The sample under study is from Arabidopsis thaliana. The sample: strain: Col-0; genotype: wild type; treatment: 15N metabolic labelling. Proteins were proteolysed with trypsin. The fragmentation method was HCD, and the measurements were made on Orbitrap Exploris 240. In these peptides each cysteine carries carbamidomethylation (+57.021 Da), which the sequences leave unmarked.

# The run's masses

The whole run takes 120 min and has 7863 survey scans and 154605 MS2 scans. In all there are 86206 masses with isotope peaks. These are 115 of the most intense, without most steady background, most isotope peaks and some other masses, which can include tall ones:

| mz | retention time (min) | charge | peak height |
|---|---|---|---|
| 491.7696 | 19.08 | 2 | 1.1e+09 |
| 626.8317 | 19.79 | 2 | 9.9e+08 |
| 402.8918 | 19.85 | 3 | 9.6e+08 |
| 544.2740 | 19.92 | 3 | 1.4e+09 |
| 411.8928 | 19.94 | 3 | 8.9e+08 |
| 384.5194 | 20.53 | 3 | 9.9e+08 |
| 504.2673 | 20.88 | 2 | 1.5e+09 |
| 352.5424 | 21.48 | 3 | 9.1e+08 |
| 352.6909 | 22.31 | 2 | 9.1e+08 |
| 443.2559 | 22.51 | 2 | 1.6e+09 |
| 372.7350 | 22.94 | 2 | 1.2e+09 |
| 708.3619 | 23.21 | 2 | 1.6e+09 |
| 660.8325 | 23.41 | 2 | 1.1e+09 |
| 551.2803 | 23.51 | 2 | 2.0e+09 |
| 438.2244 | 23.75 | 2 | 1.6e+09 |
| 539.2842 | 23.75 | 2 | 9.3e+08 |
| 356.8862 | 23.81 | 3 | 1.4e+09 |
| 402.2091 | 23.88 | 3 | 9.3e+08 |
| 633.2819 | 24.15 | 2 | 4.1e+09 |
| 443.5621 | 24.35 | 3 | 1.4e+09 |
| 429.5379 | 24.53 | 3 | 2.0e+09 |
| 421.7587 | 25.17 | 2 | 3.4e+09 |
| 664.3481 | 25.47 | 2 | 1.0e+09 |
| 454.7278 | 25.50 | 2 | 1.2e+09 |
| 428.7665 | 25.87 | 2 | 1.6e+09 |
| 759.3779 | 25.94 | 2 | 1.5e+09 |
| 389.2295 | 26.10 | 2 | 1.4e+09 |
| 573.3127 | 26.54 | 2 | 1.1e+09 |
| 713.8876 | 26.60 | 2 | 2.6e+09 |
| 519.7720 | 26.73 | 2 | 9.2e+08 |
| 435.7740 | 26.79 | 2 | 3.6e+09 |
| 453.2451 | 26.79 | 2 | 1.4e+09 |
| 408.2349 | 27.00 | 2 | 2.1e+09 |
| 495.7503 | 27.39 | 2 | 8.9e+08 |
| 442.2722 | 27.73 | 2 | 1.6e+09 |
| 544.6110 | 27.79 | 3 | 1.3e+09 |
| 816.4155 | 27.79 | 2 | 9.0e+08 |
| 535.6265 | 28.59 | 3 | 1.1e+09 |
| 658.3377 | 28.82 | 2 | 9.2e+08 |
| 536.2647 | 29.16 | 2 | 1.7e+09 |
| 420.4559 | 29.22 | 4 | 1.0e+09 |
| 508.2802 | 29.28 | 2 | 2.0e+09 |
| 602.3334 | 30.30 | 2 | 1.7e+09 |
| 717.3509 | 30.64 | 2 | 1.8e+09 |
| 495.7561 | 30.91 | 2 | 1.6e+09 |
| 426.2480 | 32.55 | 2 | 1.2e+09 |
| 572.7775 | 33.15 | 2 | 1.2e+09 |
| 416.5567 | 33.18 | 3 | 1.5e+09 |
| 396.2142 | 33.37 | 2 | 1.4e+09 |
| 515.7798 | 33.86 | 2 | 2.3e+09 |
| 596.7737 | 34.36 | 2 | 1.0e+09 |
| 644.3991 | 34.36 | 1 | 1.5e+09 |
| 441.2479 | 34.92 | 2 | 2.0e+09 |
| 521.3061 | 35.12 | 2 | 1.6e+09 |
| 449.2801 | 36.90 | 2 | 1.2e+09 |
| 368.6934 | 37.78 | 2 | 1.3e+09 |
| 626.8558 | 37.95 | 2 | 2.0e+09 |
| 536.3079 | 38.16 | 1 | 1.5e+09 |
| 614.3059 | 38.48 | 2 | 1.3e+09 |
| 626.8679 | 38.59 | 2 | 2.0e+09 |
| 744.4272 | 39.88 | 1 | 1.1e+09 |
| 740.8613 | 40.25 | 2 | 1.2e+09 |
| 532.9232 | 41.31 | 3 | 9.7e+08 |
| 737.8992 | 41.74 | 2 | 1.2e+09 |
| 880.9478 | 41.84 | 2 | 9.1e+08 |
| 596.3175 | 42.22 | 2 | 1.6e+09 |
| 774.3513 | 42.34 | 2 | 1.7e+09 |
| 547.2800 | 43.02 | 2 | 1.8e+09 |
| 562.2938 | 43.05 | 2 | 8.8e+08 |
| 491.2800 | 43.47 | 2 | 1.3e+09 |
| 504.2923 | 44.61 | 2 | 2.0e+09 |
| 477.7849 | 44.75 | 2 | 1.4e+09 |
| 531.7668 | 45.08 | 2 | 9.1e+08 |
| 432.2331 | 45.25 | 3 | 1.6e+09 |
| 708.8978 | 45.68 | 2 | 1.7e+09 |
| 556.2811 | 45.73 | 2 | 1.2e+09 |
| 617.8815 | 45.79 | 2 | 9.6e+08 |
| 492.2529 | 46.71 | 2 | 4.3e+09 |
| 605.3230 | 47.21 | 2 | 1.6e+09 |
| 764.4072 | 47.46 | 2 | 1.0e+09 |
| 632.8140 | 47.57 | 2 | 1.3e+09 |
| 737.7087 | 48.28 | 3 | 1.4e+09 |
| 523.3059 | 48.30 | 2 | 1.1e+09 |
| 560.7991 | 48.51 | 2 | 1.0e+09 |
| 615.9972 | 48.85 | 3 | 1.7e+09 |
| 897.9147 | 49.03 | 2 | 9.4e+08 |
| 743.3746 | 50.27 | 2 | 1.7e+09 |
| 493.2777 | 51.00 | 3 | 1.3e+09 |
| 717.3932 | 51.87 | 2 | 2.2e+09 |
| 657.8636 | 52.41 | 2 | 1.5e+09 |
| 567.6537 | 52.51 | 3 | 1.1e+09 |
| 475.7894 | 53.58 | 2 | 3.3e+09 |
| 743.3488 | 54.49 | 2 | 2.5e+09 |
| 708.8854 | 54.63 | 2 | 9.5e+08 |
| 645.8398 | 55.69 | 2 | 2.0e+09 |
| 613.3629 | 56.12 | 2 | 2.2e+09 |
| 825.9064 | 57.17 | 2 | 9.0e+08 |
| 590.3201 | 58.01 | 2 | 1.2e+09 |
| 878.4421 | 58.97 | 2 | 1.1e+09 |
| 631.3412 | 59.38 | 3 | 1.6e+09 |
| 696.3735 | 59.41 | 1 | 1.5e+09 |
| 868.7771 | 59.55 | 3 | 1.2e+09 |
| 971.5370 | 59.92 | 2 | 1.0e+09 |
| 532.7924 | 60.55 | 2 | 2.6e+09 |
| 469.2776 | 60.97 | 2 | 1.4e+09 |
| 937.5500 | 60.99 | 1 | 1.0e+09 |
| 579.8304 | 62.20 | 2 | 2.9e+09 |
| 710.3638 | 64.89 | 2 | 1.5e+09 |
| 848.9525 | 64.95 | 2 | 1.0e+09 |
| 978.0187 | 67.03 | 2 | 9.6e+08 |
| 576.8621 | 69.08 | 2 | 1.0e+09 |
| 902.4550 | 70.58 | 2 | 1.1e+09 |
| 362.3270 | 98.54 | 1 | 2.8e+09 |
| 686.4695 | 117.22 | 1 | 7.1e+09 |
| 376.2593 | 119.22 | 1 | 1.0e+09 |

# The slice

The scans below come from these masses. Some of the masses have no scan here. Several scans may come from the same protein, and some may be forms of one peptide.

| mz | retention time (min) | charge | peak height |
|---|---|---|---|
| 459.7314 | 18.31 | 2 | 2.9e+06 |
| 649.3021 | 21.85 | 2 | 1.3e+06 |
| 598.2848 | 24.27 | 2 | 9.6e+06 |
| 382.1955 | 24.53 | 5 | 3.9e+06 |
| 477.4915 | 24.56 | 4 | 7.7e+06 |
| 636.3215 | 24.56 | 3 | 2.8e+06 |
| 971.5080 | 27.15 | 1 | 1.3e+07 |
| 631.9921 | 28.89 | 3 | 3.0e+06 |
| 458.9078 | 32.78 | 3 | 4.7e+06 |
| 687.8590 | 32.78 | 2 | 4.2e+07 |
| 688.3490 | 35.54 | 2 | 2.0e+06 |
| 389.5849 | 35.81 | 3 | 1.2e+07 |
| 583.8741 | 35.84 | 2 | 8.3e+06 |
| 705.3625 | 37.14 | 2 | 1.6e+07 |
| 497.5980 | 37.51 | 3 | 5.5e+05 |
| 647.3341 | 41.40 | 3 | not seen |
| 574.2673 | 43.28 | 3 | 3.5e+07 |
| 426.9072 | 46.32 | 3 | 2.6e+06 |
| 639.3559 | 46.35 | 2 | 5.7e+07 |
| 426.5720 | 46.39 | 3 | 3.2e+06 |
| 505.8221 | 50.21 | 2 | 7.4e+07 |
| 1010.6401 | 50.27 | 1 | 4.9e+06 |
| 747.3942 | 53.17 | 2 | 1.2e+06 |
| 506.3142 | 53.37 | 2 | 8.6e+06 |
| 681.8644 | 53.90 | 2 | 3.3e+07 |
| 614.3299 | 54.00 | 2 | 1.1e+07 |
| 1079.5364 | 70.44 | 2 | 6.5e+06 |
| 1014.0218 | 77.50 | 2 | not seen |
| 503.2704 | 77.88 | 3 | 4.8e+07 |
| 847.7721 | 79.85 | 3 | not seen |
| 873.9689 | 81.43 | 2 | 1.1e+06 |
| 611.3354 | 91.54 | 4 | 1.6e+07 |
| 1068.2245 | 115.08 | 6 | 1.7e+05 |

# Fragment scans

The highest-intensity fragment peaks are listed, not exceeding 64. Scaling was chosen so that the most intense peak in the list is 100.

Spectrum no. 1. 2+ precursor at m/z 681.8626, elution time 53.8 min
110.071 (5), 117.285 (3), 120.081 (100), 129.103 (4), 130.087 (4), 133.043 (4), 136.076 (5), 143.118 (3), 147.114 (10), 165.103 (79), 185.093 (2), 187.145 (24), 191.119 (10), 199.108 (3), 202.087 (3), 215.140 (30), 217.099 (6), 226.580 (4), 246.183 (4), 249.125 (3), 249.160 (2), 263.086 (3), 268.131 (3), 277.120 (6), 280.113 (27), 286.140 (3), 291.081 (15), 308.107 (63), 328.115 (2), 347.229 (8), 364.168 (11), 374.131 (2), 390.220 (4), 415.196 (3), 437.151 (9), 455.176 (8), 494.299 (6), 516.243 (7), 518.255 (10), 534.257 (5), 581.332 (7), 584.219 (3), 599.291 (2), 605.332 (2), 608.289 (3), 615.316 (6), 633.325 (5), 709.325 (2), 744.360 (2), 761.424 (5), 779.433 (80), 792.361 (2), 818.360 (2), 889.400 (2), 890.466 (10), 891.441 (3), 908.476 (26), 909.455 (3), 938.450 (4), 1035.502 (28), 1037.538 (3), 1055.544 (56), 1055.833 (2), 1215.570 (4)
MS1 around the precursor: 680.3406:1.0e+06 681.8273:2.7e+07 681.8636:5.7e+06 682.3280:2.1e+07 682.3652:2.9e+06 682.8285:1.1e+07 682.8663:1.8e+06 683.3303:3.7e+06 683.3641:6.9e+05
Matched peaks: y1 147.114, y8 938.450, y9 1035.502, y9^2 518.255, b2 215.140, y1-H2O 129.103, y1-NH3 130.087, a2 187.145, PDD internal 328.115, imm(F) 120.081
Shortlist:
1) TLIPDDEFTLAK [0.90]
Source protein: APE1 (AXX17_At5g36010, A0A384KYJ2)
Likely co-fragmented peptide: FCFEPTSFTVK/2 at m/z 681.83, with y2 246.183, b2 308.107, y3 347.229, b3 455.176, y4 494.299, y5 581.332, b4 584.219, y7 779.433, y8 908.476, y9 1055.544, y10 1215.570

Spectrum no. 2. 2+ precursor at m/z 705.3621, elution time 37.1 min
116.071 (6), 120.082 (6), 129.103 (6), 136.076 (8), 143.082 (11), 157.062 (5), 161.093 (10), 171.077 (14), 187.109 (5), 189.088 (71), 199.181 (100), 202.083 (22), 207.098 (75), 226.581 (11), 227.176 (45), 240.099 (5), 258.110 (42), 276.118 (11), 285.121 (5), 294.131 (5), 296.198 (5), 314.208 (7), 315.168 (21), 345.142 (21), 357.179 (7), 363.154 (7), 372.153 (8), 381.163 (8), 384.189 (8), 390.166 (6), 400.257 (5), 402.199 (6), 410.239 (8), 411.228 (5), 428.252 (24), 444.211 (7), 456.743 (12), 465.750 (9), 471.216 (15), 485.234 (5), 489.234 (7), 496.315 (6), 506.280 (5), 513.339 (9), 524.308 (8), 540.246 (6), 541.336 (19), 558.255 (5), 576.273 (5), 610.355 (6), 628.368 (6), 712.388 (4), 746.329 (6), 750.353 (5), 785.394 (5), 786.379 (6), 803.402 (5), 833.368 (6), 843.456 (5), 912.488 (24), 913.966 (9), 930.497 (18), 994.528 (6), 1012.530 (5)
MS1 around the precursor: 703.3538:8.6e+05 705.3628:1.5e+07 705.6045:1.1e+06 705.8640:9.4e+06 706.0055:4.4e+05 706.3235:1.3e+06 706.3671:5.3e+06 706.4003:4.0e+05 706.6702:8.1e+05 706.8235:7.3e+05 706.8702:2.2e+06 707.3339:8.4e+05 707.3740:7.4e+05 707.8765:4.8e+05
Matched peaks: y2 207.098, y3 294.131, y4 381.163, b2 227.176, b3 314.208, b4 428.252, b5 541.336, b6 628.368, b8 843.456, b9 930.497, y2-H2O 189.088, y3-H2O 276.118, y4-H2O 363.154, b3-H2O 296.198, b4-H2O 410.239, b4-NH3 411.228, b5-NH3 524.308, b6-H2O 610.355, b7-NH3 712.388, b9-H2O 912.488, b10-NH3 1012.530, a2 199.181, a4 400.257, a5 513.339, SV internal 187.109, SN internal 202.083, ISN internal 315.168, STNS internal 390.166, SNLS internal 402.199
Shortlist:
1) LISNLSTNSVSSTS [0.99]
Source protein: APE1 (AXX17_At5g36010, A0A384KYJ2)

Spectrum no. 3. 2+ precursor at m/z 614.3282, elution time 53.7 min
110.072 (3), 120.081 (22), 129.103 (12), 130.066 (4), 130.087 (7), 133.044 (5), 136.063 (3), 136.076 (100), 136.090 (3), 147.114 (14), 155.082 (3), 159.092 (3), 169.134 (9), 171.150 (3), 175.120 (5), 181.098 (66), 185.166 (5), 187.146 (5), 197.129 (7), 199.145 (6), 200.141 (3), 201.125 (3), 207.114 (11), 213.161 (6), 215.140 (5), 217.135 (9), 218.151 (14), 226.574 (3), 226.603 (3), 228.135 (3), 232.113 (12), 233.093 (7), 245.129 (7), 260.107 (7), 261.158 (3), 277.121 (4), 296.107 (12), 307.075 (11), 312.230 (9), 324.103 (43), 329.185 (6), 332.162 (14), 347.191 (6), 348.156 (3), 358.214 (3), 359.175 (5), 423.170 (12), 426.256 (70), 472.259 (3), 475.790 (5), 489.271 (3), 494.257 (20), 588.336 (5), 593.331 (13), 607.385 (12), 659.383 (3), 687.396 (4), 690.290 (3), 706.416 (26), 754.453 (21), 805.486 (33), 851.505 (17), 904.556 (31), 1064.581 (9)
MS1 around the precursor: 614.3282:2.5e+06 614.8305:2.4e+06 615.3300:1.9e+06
Matched peaks: y1 147.114, y2 218.151, y3 347.191, y4 494.257, y5 593.331, y6 706.416, y7 805.486, y8 904.556, y9 1064.581, b2 324.103, b3 423.170, y1-H2O 129.103, y1-NH3 130.087, y2-H2O 200.141, y2-NH3 201.125, y3-H2O 329.185, a2 296.107, VV-CO internal 171.150, VL-CO internal 185.166, VV internal 199.145, VL internal 213.161, CV-CO internal 232.113, CV internal 260.107, FE internal 277.121, VVL internal 312.230, FEA internal 348.156, CVV internal 359.175, CVVL internal 472.259, LVFE internal 489.271, imm(F) 120.081, imm(C(cam)) 133.044, imm(Y) 136.076
Shortlist:
1) YCVVLVFEAK [0.99]
Source protein: APE1 (AXX17_At5g36010, A0A384KYJ2)

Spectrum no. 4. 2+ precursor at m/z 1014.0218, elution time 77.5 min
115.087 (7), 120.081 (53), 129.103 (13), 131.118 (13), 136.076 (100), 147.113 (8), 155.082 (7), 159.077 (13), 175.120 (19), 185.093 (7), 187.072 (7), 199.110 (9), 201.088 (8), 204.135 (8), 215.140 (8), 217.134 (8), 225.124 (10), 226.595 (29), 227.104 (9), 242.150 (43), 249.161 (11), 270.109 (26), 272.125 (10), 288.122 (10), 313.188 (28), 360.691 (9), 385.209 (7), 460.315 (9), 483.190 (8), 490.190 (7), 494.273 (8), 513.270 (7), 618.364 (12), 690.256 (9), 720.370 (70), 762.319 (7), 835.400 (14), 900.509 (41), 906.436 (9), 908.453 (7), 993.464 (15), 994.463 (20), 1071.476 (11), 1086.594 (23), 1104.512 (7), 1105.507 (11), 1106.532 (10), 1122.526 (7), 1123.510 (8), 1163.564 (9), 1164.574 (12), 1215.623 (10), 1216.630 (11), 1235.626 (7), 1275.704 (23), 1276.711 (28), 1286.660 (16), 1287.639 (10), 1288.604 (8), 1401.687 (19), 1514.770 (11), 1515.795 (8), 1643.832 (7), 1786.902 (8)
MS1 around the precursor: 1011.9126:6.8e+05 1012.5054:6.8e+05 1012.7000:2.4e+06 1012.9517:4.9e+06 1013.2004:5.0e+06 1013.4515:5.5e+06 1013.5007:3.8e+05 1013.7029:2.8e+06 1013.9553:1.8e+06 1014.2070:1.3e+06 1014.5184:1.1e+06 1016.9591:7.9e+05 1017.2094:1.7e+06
Matched peaks: y1 147.113, y4 460.315, y8 900.509, y9 1086.594, y10 1215.623, y11 1286.660, y12 1401.687, y13 1514.770, y14 1643.832, b2 242.150, b3 313.188, b5 513.270, y1-H2O 129.103, b2-NH3 225.124, AAE internal 272.125, AAEL internal 385.209, y10+i 1216.630
Shortlist:
1) LQAAELDAEWPDVESLIK [0.99]
Source protein: S1 motif domain-containing protein (AXX17_At1g13210, A0A178WFJ4)

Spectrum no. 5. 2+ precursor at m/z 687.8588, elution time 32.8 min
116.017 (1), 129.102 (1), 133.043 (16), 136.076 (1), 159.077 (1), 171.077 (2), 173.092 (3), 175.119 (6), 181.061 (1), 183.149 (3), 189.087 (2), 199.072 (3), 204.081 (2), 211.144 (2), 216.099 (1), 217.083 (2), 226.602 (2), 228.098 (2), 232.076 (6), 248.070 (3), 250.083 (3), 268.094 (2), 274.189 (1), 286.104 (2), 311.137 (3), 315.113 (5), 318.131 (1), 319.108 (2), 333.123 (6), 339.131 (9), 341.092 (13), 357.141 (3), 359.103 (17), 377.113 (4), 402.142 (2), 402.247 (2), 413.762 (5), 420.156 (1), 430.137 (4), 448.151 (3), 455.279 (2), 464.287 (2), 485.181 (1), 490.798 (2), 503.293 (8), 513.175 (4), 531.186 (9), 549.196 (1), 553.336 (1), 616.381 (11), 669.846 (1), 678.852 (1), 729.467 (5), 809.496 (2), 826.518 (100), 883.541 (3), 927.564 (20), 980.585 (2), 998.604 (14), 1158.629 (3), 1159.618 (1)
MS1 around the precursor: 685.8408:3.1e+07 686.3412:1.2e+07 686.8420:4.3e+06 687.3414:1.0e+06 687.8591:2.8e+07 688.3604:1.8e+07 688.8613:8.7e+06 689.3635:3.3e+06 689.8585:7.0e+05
Matched peaks: y1 175.119, y2 274.189, y3 402.247, y4 503.293, y5 616.381, y6 729.467, y7 826.518, y7^2 413.762, y8 927.564, y8^2 464.287, y9 998.604, y10 1158.629, b2 217.083, b3 377.113, b4 448.151, b5 549.196, y7-NH3 809.496, y8-H2O^2 455.279, y9-H2O 980.585, y9-H2O^2 490.798, b2-H2O 199.072, b3-H2O 359.103, b4-H2O 430.137, b5-H2O 531.186, a2 189.087, a4 420.156, parent-H2O^2 678.852, AT internal 173.092, PI-CO internal 183.149, CA-CO internal 204.081, PI internal 211.144, CA internal 232.076, SC internal 248.070, CAT-H2O internal 315.113, SCA internal 319.108, CAT internal 333.123, PILTQ internal 553.336, imm(C(cam)) 133.043
Shortlist:
1) ESCATPILTQVR [0.99]
Source protein: APE1 (AXX17_At5g36010, A0A384KYJ2)

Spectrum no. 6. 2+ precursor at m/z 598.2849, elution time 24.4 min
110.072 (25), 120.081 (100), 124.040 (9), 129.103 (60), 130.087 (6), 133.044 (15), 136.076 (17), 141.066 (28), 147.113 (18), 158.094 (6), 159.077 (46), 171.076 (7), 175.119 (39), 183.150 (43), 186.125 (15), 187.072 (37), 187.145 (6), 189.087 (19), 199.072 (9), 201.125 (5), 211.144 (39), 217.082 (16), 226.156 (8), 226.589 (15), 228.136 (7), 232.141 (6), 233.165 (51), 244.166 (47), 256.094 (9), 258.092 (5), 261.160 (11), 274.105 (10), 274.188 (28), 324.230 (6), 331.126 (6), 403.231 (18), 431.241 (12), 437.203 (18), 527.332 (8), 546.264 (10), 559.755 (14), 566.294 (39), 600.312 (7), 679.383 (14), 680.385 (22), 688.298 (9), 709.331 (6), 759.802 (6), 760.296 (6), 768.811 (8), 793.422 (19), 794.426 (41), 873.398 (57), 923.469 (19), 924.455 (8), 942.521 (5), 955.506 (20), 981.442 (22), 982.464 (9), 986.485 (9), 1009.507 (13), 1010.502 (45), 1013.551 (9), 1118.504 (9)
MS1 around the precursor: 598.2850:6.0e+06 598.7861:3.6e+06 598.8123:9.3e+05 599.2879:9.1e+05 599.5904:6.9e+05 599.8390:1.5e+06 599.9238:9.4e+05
Matched peaks: y1 175.119, y2 274.188, y3 403.231, y4 566.294, y5 679.383, y6 793.422, b2 187.072, b3 274.105, y1-NH3 158.094, b3-H2O 256.094, a2 159.077, SEN internal 331.126, imm(Y) 136.076
Shortlist:
1) GESENLYEVR [0.99]
Source protein: APE1 (AXX17_At5g36010, A0A384KYJ2)

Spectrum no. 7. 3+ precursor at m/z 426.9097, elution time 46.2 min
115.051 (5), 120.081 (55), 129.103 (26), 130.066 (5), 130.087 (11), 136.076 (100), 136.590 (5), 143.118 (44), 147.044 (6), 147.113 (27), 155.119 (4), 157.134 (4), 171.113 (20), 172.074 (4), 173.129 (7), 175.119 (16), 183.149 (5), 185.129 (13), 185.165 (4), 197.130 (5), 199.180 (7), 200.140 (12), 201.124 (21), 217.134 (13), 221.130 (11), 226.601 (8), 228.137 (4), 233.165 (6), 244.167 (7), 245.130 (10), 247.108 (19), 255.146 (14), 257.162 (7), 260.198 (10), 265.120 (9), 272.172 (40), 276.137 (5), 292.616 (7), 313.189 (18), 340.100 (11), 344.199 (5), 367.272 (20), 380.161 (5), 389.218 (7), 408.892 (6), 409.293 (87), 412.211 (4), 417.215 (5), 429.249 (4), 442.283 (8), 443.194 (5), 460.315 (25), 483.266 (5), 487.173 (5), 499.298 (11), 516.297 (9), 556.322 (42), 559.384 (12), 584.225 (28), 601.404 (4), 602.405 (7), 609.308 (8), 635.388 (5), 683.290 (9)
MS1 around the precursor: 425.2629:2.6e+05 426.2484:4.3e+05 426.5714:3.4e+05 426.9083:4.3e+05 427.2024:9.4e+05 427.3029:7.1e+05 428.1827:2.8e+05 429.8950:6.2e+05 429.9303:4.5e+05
Matched peaks: y1 175.119, y2 272.172, y2^2 136.590, y4 442.283, y5 499.298, y6 556.322, b3 389.218, b5 609.308, y2-NH3 255.146, a2 233.165, GGG internal 172.074, GLG internal 228.137, imm(F) 120.081, imm(Y) 136.076
Shortlist:
1) IFQYGLGGGIPR as its M+1 isotope [0.99]
Source protein: APE1 (AXX17_At5g36010, A0A384KYJ2)

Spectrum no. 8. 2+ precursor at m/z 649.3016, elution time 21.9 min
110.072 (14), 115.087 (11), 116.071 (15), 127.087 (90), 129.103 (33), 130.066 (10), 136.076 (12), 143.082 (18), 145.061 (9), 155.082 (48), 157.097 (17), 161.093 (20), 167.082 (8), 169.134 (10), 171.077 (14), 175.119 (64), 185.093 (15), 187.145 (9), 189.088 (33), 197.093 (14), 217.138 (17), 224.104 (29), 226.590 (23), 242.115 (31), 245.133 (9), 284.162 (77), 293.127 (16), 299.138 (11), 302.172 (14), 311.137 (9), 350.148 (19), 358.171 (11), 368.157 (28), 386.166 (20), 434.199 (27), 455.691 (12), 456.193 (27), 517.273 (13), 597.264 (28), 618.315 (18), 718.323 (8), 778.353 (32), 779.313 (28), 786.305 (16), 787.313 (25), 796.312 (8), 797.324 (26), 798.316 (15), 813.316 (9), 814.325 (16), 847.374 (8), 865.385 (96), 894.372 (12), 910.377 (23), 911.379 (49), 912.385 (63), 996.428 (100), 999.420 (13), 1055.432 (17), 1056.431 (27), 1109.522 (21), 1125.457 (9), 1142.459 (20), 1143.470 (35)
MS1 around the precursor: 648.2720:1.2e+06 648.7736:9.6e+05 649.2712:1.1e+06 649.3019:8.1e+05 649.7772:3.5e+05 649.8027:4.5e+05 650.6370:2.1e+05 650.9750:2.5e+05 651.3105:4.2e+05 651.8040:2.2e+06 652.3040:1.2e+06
Matched peaks: y4 517.273, y6 778.353, y7 865.385, y8 996.428, y9 1109.522, b2 189.088, b3 302.172, y7-H2O 847.374, y10-NH3^2 597.264, b2-H2O 171.077, b3-H2O 284.162, a2 161.093
Shortlist:
1) STIMSCTNRVE [0.99]
Source protein: S1 motif domain-containing protein (AXX17_At1g13210, A0A178WFJ4)

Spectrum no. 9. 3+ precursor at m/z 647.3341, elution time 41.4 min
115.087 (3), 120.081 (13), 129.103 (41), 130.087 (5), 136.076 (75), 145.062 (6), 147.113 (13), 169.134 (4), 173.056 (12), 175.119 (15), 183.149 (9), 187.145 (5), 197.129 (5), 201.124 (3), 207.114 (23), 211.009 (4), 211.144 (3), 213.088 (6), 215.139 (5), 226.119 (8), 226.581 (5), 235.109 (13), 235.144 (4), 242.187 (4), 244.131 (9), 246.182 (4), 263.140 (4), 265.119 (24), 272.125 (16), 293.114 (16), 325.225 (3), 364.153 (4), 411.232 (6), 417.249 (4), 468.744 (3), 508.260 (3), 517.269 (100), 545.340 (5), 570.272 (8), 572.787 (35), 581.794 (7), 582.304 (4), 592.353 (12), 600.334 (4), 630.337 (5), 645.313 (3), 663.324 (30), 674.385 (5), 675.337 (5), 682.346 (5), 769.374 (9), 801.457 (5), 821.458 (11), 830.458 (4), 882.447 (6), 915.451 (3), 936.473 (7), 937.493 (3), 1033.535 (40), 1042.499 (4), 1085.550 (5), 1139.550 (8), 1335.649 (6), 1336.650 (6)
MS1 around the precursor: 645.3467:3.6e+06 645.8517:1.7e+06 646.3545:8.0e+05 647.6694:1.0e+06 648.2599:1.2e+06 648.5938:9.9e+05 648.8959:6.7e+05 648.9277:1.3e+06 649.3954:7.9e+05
Matched peaks: y1 147.113, y2 246.182, y6 682.346, y7 769.374, y8 882.447, y9 1042.499, y10 1139.550, y10^2 570.272, y12 1335.649, b2 235.109, b3 364.153, b7 801.457, y1-H2O 129.103, y1-NH3 130.087, a2 207.114, KPV internal 325.225, imm(Y) 136.076, y12+i 1336.650
Shortlist:
1) YAELKPVPCLSYSDAVK [0.99]
Source protein: APE1 (AXX17_At5g36010, A0A384KYJ2)

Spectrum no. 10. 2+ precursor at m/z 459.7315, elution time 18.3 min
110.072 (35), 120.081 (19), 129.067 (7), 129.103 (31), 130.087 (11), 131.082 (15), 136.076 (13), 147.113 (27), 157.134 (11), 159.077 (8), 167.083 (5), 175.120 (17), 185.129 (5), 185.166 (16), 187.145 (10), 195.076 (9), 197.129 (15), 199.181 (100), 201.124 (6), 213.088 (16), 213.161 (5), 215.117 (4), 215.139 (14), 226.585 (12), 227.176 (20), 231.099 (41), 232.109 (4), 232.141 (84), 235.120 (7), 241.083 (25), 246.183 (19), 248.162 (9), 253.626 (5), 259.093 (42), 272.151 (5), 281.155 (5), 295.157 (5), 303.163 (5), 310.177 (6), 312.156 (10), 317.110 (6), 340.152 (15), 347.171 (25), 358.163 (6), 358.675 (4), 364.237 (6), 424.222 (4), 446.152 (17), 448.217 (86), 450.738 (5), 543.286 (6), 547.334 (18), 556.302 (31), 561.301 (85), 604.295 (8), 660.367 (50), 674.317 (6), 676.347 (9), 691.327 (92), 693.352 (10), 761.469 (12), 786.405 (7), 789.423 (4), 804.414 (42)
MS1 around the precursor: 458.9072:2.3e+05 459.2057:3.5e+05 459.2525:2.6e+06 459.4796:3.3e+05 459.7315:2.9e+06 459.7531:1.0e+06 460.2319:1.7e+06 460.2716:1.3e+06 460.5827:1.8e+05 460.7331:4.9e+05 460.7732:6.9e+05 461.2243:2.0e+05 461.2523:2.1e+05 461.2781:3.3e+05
Matched peaks: y1 175.120, y2 232.141, y3 347.171, y4 448.217, y5 561.301, y5^2 281.155, y6 660.367, y7 789.423, b2 259.093, b3 358.163, y2-NH3 215.117, y5-H2O 543.286, y5-H2O^2 272.151, b2-H2O 241.083, b3-H2O 340.152, a2 231.099
Shortlist:
1) EEVLTDGR [0.99]
Source protein: APE1 (AXX17_At5g36010, A0A384KYJ2)

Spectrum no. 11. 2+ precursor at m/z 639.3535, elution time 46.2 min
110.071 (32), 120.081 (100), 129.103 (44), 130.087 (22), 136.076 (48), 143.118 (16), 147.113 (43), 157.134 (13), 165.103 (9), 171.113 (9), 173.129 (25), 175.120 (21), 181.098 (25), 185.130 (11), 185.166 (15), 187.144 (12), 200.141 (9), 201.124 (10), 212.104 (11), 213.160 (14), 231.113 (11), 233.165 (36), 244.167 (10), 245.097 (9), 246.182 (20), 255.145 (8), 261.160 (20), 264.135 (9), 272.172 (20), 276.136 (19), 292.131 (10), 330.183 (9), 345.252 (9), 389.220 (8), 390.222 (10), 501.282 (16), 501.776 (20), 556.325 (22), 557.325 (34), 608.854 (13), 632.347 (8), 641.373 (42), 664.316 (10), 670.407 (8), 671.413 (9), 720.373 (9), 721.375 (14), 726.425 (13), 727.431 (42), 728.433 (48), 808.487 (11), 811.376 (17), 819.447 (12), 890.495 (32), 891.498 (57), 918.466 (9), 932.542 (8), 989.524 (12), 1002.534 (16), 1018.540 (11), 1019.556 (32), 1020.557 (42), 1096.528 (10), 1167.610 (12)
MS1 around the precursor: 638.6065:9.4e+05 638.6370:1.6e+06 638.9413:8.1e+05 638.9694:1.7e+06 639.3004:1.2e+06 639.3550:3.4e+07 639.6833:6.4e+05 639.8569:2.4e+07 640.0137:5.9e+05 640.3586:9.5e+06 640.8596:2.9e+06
Matched peaks: y1 175.120, y2 272.172, y6 556.325, y8 726.425, b2 261.160, b3 389.220, y2-NH3 255.145, b10-NH3 989.524, a2 233.165, imm(F) 120.081, imm(Y) 136.076
Shortlist:
1) IFQYGLGGGIPR [0.99]
Source protein: APE1 (AXX17_At5g36010, A0A384KYJ2)

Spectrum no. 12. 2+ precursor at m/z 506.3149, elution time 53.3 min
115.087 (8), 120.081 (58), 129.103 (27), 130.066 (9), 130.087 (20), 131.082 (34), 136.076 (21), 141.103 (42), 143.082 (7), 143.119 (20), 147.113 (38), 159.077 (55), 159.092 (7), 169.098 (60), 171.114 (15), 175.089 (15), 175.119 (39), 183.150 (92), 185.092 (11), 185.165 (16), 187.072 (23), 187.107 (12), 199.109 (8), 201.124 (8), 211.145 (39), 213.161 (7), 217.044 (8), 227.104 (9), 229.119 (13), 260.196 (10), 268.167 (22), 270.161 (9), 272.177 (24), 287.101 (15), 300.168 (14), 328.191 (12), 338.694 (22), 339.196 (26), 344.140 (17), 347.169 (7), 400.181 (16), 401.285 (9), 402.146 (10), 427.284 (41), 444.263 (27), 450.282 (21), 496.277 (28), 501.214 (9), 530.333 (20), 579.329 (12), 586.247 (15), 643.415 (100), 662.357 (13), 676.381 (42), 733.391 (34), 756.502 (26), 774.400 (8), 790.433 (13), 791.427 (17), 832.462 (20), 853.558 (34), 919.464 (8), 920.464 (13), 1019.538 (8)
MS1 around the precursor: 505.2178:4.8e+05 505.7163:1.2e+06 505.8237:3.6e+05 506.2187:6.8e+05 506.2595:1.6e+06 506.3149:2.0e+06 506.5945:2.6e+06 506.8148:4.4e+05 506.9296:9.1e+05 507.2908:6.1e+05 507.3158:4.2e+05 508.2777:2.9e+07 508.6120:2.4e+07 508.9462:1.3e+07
Matched peaks: y1 175.119, y3 401.285, y4 530.333, y5 643.415, y6 756.502, y7 853.558, y7^2 427.284, b2 159.077, a2 131.082
Shortlist:
1) SAPILQ[Deamidated]LIR [0.99]
Source protein: APE1 (AXX17_At5g36010, A0A384KYJ2)

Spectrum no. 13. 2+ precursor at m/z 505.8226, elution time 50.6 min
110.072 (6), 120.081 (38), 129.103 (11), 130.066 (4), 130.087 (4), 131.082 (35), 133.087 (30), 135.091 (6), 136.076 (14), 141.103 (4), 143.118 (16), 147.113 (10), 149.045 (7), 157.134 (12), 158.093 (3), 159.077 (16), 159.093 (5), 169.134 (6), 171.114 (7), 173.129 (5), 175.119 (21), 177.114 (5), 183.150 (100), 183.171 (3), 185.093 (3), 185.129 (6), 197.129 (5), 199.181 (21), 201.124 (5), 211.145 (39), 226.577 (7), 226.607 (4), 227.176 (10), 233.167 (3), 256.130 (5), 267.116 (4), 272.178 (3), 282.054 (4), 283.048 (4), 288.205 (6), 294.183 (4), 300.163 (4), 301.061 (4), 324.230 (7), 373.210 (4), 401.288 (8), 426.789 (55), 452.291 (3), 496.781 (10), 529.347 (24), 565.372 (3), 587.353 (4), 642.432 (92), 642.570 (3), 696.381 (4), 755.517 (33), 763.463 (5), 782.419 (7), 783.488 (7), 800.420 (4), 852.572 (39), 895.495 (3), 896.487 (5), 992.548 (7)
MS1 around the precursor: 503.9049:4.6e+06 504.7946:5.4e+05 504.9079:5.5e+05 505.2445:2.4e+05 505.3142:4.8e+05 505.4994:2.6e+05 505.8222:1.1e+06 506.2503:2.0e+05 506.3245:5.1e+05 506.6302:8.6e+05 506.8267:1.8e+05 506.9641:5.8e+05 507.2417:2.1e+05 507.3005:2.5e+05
Compared with scan 12, the neutral mass is about 0.98 Da lighter. Recurring here: that scan's b2, y1 and y3. Moved by the same mass, divided by the ion's charge: scan 12's y4 to 529.347, y5 to 642.432, y6 to 755.517, y7 to 852.572, y7^2 to 426.789.
Matched peaks: y1 175.119, y2 288.205, y3 401.288, y4 529.347, y5 642.432, y6 755.517, y7 852.572, y7^2 426.789, b2 159.077, b3 256.130, y1-NH3 158.093, a2 131.082, PI-CO internal 183.150, IL-CO internal 199.181, PI internal 211.145, IL internal 227.176, PIL internal 324.230, PILQ internal 452.291, PILQL internal 565.372
Shortlist:
1) SAPILQLIR [0.99]
Source protein: APE1 (AXX17_At5g36010, A0A384KYJ2)

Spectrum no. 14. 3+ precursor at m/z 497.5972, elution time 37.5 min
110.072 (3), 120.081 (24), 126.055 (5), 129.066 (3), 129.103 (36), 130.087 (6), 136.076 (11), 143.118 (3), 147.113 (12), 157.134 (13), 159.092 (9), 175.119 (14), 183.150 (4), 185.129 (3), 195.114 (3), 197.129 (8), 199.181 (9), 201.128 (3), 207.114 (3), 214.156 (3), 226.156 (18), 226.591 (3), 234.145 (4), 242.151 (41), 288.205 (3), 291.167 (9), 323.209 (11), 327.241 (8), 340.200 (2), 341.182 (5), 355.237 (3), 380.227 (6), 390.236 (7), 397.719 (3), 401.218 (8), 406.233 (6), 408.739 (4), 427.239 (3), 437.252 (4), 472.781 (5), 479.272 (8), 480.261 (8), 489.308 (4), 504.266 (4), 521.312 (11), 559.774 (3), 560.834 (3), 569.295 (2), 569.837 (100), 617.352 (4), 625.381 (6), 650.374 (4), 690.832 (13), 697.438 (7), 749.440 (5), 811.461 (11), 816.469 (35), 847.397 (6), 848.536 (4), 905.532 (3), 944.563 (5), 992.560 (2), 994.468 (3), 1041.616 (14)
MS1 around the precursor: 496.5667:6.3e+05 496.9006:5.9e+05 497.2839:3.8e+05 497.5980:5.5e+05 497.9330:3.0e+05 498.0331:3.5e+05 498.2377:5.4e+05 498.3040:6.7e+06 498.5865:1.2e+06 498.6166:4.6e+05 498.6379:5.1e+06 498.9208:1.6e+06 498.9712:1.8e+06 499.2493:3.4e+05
Matched peaks: y1 147.113, y4 504.266, y5 617.352, b5 569.295, y1-H2O 129.103, y1-NH3 130.087, imm(F) 120.081
Shortlist:
1) KVDPEASFIDIEK [0.90]
Source protein: S1 motif domain-containing protein (AXX17_At1g13210, A0A178WFJ4)
Likely co-fragmented peptide: AGLIPPKPMVVVGSK/3 at m/z 498.30, with b2 129.066, y2 234.145, b3 242.151, y3 291.167, y4 390.236, y8 816.469, b9 905.532, y9 944.563, y10 1041.616

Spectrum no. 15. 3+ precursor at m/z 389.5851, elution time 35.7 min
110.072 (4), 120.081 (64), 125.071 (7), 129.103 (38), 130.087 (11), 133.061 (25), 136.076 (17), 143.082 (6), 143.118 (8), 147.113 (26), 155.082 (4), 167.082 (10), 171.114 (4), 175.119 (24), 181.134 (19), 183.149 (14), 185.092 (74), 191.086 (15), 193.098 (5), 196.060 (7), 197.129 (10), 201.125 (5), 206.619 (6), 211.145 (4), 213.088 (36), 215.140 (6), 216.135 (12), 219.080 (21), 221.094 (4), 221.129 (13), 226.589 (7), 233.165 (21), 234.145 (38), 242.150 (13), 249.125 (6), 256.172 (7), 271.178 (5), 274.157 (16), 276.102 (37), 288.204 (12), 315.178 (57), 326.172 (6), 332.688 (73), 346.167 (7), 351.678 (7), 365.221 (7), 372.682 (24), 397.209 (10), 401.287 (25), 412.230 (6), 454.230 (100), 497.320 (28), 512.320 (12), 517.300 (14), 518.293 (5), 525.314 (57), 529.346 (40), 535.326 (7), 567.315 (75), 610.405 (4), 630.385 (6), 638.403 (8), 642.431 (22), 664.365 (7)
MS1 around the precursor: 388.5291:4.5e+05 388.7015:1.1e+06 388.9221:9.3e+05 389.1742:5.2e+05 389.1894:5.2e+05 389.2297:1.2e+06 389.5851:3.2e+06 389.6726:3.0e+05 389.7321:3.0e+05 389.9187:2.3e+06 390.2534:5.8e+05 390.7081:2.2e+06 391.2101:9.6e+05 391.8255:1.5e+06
Against scan 13, this peptide measures about 156.10 Da heavier. Recurring here: that scan's y1, y2, y3, y4 and y5. Shifted by that mass: that scan's b2 to 315.178 (b3 here), b3 to 412.230 (b4 here).
Matched peaks: y1 175.119, y2 288.204, y3 401.287, y4 529.346, y5 642.431, b3 315.178, b4 412.230, b4^2 206.619, b5 525.314, b6 638.403, y2-NH3 271.178, y4-NH3 512.320, a5 497.320, a6 610.405
Shortlist:
1) RSAPILQLIR [0.99]
Source protein: APE1 (AXX17_At5g36010, A0A384KYJ2)

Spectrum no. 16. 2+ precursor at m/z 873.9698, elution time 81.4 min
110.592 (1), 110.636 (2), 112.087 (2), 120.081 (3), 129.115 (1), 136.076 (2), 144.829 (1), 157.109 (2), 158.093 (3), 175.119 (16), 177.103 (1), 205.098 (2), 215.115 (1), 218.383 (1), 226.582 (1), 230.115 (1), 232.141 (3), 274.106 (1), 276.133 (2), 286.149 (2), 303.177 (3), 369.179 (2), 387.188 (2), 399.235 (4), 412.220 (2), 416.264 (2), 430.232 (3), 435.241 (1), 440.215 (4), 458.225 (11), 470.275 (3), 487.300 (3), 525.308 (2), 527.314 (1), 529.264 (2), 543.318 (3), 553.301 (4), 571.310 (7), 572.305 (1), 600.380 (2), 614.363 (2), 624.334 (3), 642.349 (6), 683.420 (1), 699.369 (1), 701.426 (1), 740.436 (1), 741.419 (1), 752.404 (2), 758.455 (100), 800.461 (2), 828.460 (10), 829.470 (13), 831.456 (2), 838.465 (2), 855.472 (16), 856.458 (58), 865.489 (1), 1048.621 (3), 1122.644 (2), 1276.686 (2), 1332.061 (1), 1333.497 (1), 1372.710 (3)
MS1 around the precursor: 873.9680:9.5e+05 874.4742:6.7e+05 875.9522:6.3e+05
Matched peaks: y1 175.119, y3 435.241, y6 752.404, y7 865.489, y10 1122.644, y12 1372.710, b2 205.098, b3 276.133, y1-H2O 157.109, y1-NH3 158.093, y10-NH3^2 553.301, a2 177.103, imm(R-NH3) 112.087, imm(F) 120.081, imm(R) 129.115, imm(Y) 136.076
Shortlist:
1) GFAVSYGSLIGFLPYR [0.90]
Source protein: S1 motif domain-containing protein (AXX17_At1g13210, A0A178WFJ4)

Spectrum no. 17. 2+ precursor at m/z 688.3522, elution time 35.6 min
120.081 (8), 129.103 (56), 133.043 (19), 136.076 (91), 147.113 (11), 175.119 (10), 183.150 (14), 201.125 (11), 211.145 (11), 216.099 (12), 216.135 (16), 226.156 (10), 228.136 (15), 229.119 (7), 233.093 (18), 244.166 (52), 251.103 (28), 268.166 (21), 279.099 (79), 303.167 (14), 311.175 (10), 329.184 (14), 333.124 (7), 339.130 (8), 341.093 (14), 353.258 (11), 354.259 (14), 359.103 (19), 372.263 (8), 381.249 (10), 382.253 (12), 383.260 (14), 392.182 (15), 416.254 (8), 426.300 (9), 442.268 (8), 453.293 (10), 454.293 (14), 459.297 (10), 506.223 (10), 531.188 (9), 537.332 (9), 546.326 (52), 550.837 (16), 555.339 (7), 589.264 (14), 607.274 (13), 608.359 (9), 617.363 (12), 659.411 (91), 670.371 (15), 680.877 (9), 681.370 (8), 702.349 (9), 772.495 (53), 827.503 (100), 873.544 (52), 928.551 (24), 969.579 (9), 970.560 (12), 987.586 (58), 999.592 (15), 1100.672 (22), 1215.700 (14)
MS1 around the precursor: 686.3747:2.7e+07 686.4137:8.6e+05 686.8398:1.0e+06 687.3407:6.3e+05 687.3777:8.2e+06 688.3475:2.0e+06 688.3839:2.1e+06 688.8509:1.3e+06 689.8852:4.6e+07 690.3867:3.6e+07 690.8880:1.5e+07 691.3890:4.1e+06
Relative to scan 5, this peptide measures about 0.99 Da heavier. Shared peaks include that scan's y1. Moved by the same mass: scan 5's y5 to 617.363, y7 to 827.503, y8 to 928.551, y9 to 999.592.
Matched peaks: y1 175.119, y5 617.363, y7 827.503, y8 928.551, y9 999.592, b3-H2O 359.103, b5-H2O 531.188, imm(C(cam)) 133.043
Shortlist:
1) ESCATPILTQ[Deamidated]VR [0.80]
2) something else [0.20]
Source protein: APE1 (AXX17_At5g36010, A0A384KYJ2), if the peptide is right

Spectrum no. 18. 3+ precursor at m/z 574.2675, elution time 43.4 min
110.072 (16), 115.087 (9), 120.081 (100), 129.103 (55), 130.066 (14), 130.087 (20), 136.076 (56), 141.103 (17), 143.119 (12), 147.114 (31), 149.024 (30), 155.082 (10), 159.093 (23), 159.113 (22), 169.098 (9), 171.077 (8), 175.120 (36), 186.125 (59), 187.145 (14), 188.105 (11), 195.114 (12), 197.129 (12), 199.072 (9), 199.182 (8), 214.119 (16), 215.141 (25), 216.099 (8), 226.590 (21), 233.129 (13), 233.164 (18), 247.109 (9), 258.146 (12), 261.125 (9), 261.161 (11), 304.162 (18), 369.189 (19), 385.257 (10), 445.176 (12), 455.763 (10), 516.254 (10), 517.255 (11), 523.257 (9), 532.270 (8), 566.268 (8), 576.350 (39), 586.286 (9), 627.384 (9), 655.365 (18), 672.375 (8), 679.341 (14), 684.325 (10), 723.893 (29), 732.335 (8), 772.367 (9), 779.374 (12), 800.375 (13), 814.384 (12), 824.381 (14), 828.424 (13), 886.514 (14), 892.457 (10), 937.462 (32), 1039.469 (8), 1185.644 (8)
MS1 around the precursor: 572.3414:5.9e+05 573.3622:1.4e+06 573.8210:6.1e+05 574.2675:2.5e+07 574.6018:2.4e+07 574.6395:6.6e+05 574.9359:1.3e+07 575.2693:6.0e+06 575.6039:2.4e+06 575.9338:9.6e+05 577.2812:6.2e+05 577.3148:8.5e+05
Matched peaks: no ion series assigned
Shortlist: no confident match

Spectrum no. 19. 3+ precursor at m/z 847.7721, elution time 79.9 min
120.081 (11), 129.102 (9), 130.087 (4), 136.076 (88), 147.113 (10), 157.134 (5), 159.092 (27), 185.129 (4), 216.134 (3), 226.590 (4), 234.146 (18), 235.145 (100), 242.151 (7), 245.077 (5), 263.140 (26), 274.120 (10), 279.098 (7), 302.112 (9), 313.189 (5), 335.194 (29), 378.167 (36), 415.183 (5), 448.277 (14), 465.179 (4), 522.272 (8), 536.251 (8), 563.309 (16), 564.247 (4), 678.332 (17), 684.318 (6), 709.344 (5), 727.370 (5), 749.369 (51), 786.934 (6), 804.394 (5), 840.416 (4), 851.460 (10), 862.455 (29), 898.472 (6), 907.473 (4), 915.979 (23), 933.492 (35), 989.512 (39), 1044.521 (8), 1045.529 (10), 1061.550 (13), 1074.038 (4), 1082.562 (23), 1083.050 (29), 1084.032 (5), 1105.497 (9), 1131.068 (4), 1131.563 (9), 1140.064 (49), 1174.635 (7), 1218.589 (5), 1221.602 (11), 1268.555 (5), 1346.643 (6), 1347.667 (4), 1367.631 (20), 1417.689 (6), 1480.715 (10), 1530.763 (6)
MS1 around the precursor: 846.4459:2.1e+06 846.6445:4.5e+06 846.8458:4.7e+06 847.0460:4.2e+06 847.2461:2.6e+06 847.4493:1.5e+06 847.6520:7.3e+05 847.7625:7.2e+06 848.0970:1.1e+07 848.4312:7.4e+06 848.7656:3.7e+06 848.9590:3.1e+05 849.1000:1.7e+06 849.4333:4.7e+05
Matched peaks: no ion series assigned
Shortlist: no peptide assigned

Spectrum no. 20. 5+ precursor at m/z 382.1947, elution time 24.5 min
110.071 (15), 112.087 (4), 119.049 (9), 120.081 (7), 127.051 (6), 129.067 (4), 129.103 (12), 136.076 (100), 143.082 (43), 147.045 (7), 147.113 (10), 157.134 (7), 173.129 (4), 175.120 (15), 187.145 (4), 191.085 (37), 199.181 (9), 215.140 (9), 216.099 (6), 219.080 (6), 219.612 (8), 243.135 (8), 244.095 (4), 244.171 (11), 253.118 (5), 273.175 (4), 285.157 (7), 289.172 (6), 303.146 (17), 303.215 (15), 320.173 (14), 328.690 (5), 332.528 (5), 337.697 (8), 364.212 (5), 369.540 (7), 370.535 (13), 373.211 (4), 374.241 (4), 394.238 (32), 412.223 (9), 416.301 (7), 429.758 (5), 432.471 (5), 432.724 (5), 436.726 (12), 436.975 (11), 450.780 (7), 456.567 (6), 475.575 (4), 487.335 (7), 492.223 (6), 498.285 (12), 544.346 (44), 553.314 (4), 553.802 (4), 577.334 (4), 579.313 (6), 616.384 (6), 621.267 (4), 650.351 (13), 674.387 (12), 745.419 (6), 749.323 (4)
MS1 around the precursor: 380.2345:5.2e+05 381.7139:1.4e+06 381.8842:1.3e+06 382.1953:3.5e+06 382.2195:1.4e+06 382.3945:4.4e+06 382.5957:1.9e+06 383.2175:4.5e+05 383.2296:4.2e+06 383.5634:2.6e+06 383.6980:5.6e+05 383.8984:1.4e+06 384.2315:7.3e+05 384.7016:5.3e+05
Matched peaks: y1 175.120, y2 303.215, y3 416.301, y4 487.335, y4^2 244.171, y5 616.384, y6 745.419, y6^2 373.211, y7^2 429.758, y8^2 498.285, y8^3 332.528, y11^3 456.567, y12^3 475.575, b2 320.173, y6-H2O^2 364.212, y9-H2O^2 553.314, y9-NH3^2 553.802, b2-NH3 303.146, RYGD internal 492.223, imm(H) 110.071, imm(R-NH3) 112.087, imm(Y) 136.076
Shortlist:
1) YRYGDEQHLEEALKR [0.99]
Source protein: APE1 (AXX17_At5g36010, A0A384KYJ2)

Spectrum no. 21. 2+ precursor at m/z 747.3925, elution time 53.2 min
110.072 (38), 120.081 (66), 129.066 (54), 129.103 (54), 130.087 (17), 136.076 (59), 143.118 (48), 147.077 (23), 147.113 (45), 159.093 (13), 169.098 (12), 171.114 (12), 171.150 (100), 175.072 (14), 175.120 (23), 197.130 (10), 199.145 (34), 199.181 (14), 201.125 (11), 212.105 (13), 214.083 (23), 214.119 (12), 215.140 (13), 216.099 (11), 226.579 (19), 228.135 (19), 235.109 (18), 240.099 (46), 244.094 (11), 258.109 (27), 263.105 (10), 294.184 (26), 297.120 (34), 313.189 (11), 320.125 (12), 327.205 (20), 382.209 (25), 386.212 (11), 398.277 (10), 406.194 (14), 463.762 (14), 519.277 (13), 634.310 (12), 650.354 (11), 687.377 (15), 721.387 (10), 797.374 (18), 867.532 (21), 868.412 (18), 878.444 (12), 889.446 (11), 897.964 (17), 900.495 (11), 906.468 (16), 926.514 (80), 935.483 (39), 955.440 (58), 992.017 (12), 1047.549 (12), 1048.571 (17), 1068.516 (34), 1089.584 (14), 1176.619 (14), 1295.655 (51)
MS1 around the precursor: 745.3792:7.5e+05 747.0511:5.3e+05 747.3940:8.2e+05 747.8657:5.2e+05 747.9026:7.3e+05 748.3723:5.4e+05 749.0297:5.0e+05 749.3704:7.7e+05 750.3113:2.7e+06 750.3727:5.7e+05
Matched peaks: y1 147.113, y4 406.194, y5 519.277, y6 634.310, y7 797.374, y8 868.412, y9 955.440, y10 1068.516, y13 1295.655, b2 199.145, b4 313.189, y1-H2O 129.103, y1-NH3 130.087, a2 171.150, VGG internal 214.119, GGL internal 228.135, VGGL internal 327.205, imm(Y) 136.076
Shortlist:
1) VVGGLLSAYDLSGDK [0.90]
Source protein: Mannosyl-oligosaccharide 1,2-alpha-mannosidase MNS1 (MNS1, Q9C512) (or a close relative)

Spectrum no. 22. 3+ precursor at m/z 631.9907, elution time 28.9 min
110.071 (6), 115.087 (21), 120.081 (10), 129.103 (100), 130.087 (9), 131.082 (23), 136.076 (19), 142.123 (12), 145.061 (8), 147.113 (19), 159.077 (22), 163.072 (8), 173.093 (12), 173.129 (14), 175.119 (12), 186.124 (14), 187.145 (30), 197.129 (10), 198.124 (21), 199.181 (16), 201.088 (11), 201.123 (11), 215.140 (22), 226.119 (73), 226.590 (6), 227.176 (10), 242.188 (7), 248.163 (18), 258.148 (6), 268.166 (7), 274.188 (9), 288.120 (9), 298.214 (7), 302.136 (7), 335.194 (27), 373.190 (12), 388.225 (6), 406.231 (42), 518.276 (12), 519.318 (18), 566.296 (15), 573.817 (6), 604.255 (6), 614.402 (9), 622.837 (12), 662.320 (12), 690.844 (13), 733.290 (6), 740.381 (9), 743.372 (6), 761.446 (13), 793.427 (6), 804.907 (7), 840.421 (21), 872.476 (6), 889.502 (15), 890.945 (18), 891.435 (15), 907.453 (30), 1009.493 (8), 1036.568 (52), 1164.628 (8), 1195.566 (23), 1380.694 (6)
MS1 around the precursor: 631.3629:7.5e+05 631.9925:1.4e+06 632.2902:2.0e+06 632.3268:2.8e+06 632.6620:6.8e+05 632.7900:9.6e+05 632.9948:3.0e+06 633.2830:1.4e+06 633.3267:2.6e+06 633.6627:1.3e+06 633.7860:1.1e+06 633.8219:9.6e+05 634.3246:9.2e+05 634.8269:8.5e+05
Relative to scan 6, this peptide measures about 698.40 Da heavier. The peaks in common include scan 6's y1, y2, y4 and y6.
Matched peaks: y1 175.119, y2 274.188, y4 566.296, y6 793.427, y8 1009.493, y10 1195.566, y12 1380.694, y12^2 690.844, y13^2 740.381, y14^2 804.907, y15^2 840.421, y16^2 890.945, b2 215.140, b2-H2O 197.129, b3-H2O 268.166, a2 187.145, TAE internal 302.136, imm(Y) 136.076
Shortlist:
1) ITAEVGKGESENLYEVR [0.99]
Source protein: APE1 (AXX17_At5g36010, A0A384KYJ2)

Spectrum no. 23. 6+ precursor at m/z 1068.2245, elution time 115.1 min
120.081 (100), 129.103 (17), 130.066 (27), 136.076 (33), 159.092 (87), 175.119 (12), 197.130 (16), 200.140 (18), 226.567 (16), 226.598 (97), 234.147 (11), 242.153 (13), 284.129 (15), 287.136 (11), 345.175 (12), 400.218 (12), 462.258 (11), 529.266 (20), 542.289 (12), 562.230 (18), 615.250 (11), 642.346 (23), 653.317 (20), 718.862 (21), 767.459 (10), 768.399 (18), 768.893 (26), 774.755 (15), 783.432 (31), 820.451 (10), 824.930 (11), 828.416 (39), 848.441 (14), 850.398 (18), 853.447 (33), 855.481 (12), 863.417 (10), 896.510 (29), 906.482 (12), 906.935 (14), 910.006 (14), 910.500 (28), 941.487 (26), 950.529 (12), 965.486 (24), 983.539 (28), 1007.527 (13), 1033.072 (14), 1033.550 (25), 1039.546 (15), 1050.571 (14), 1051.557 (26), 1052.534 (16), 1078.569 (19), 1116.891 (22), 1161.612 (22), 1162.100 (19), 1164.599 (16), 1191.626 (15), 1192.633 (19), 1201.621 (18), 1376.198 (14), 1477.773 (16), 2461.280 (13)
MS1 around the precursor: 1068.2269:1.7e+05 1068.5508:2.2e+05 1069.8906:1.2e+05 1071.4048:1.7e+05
Matched peaks: no ion series assigned
Shortlist: no confident match

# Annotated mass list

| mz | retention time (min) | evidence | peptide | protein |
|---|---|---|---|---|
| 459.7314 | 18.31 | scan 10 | EEVLTDGR | APE1 (A0A384KYJ2) |
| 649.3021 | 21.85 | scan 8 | STIMSCTNRVE | S1 motif domain-containing protein (A0A178WFJ4) |
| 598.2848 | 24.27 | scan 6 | GESENLYEVR | APE1 (A0A384KYJ2) |
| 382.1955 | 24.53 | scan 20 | YRYGDEQHLEEALKR | APE1 (A0A384KYJ2) |
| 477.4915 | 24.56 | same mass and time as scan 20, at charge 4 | YRYGDEQHLEEALKR | APE1 (A0A384KYJ2) |
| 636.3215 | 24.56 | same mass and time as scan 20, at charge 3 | YRYGDEQHLEEALKR | APE1 (A0A384KYJ2) |
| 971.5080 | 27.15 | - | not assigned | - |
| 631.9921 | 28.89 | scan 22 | ITAEVGKGESENLYEVR | APE1 (A0A384KYJ2) |
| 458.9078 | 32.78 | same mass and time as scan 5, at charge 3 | ESCATPILTQVR | APE1 (A0A384KYJ2) |
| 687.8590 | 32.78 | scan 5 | ESCATPILTQVR | APE1 (A0A384KYJ2) |
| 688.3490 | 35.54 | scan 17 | ESCATPILTQ[Deamidated]VR (uncertain) | APE1 (A0A384KYJ2), if the peptide is right |
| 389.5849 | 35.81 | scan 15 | RSAPILQLIR | APE1 (A0A384KYJ2) |
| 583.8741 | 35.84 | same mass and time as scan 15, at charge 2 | RSAPILQLIR | APE1 (A0A384KYJ2) |
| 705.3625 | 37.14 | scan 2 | LISNLSTNSVSSTS | APE1 (A0A384KYJ2) |
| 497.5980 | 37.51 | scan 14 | KVDPEASFIDIEK | S1 motif domain-containing protein (A0A178WFJ4) |
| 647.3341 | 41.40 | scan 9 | YAELKPVPCLSYSDAVK | APE1 (A0A384KYJ2) |
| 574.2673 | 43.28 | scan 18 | not assigned | - |
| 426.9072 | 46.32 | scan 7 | IFQYGLGGGIPR as its M+1 isotope | APE1 (A0A384KYJ2) |
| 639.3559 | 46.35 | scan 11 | IFQYGLGGGIPR | APE1 (A0A384KYJ2) |
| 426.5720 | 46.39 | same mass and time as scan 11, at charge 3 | IFQYGLGGGIPR | APE1 (A0A384KYJ2) |
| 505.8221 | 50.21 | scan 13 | SAPILQLIR | APE1 (A0A384KYJ2) |
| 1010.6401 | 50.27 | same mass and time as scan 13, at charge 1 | SAPILQLIR | APE1 (A0A384KYJ2) |
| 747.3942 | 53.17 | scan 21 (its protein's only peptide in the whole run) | VVGGLLSAYDLSGDK | MNS1 (or a close relative) (rests on one peptide) |
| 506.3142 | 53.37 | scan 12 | SAPILQ[Deamidated]LIR | APE1 (A0A384KYJ2) |
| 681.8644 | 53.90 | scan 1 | TLIPDDEFTLAK | APE1 (A0A384KYJ2) |
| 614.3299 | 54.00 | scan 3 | YCVVLVFEAK | APE1 (A0A384KYJ2) |
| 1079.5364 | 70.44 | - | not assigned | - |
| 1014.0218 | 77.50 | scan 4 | LQAAELDAEWPDVESLIK | S1 motif domain-containing protein (A0A178WFJ4) |
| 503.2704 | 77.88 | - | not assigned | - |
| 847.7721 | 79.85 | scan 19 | not assigned | - |
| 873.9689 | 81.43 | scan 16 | GFAVSYGSLIGFLPYR | S1 motif domain-containing protein (A0A178WFJ4) |
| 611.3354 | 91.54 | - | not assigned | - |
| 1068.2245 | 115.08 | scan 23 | not assigned | - |

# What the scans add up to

- Scans 1, 2, 3, 5, 6, 7, 9, 10, 11, 12, 13, 15, 20 and 22: 12 peptides of APE1 (AXX17_At5g36010, A0A384KYJ2). These scans cover residues 82-93, 144-160, 163-174, 180-234 and 256-286 of its 286 residues. Scan 17 may belong here too.
- Scans 4, 8, 14 and 16: 4 peptides of S1 motif domain-containing protein (AXX17_At1g13210, A0A178WFJ4). These scans cover residues 87-99, 438-453, 676-693 and 757-767 of its 767 residues.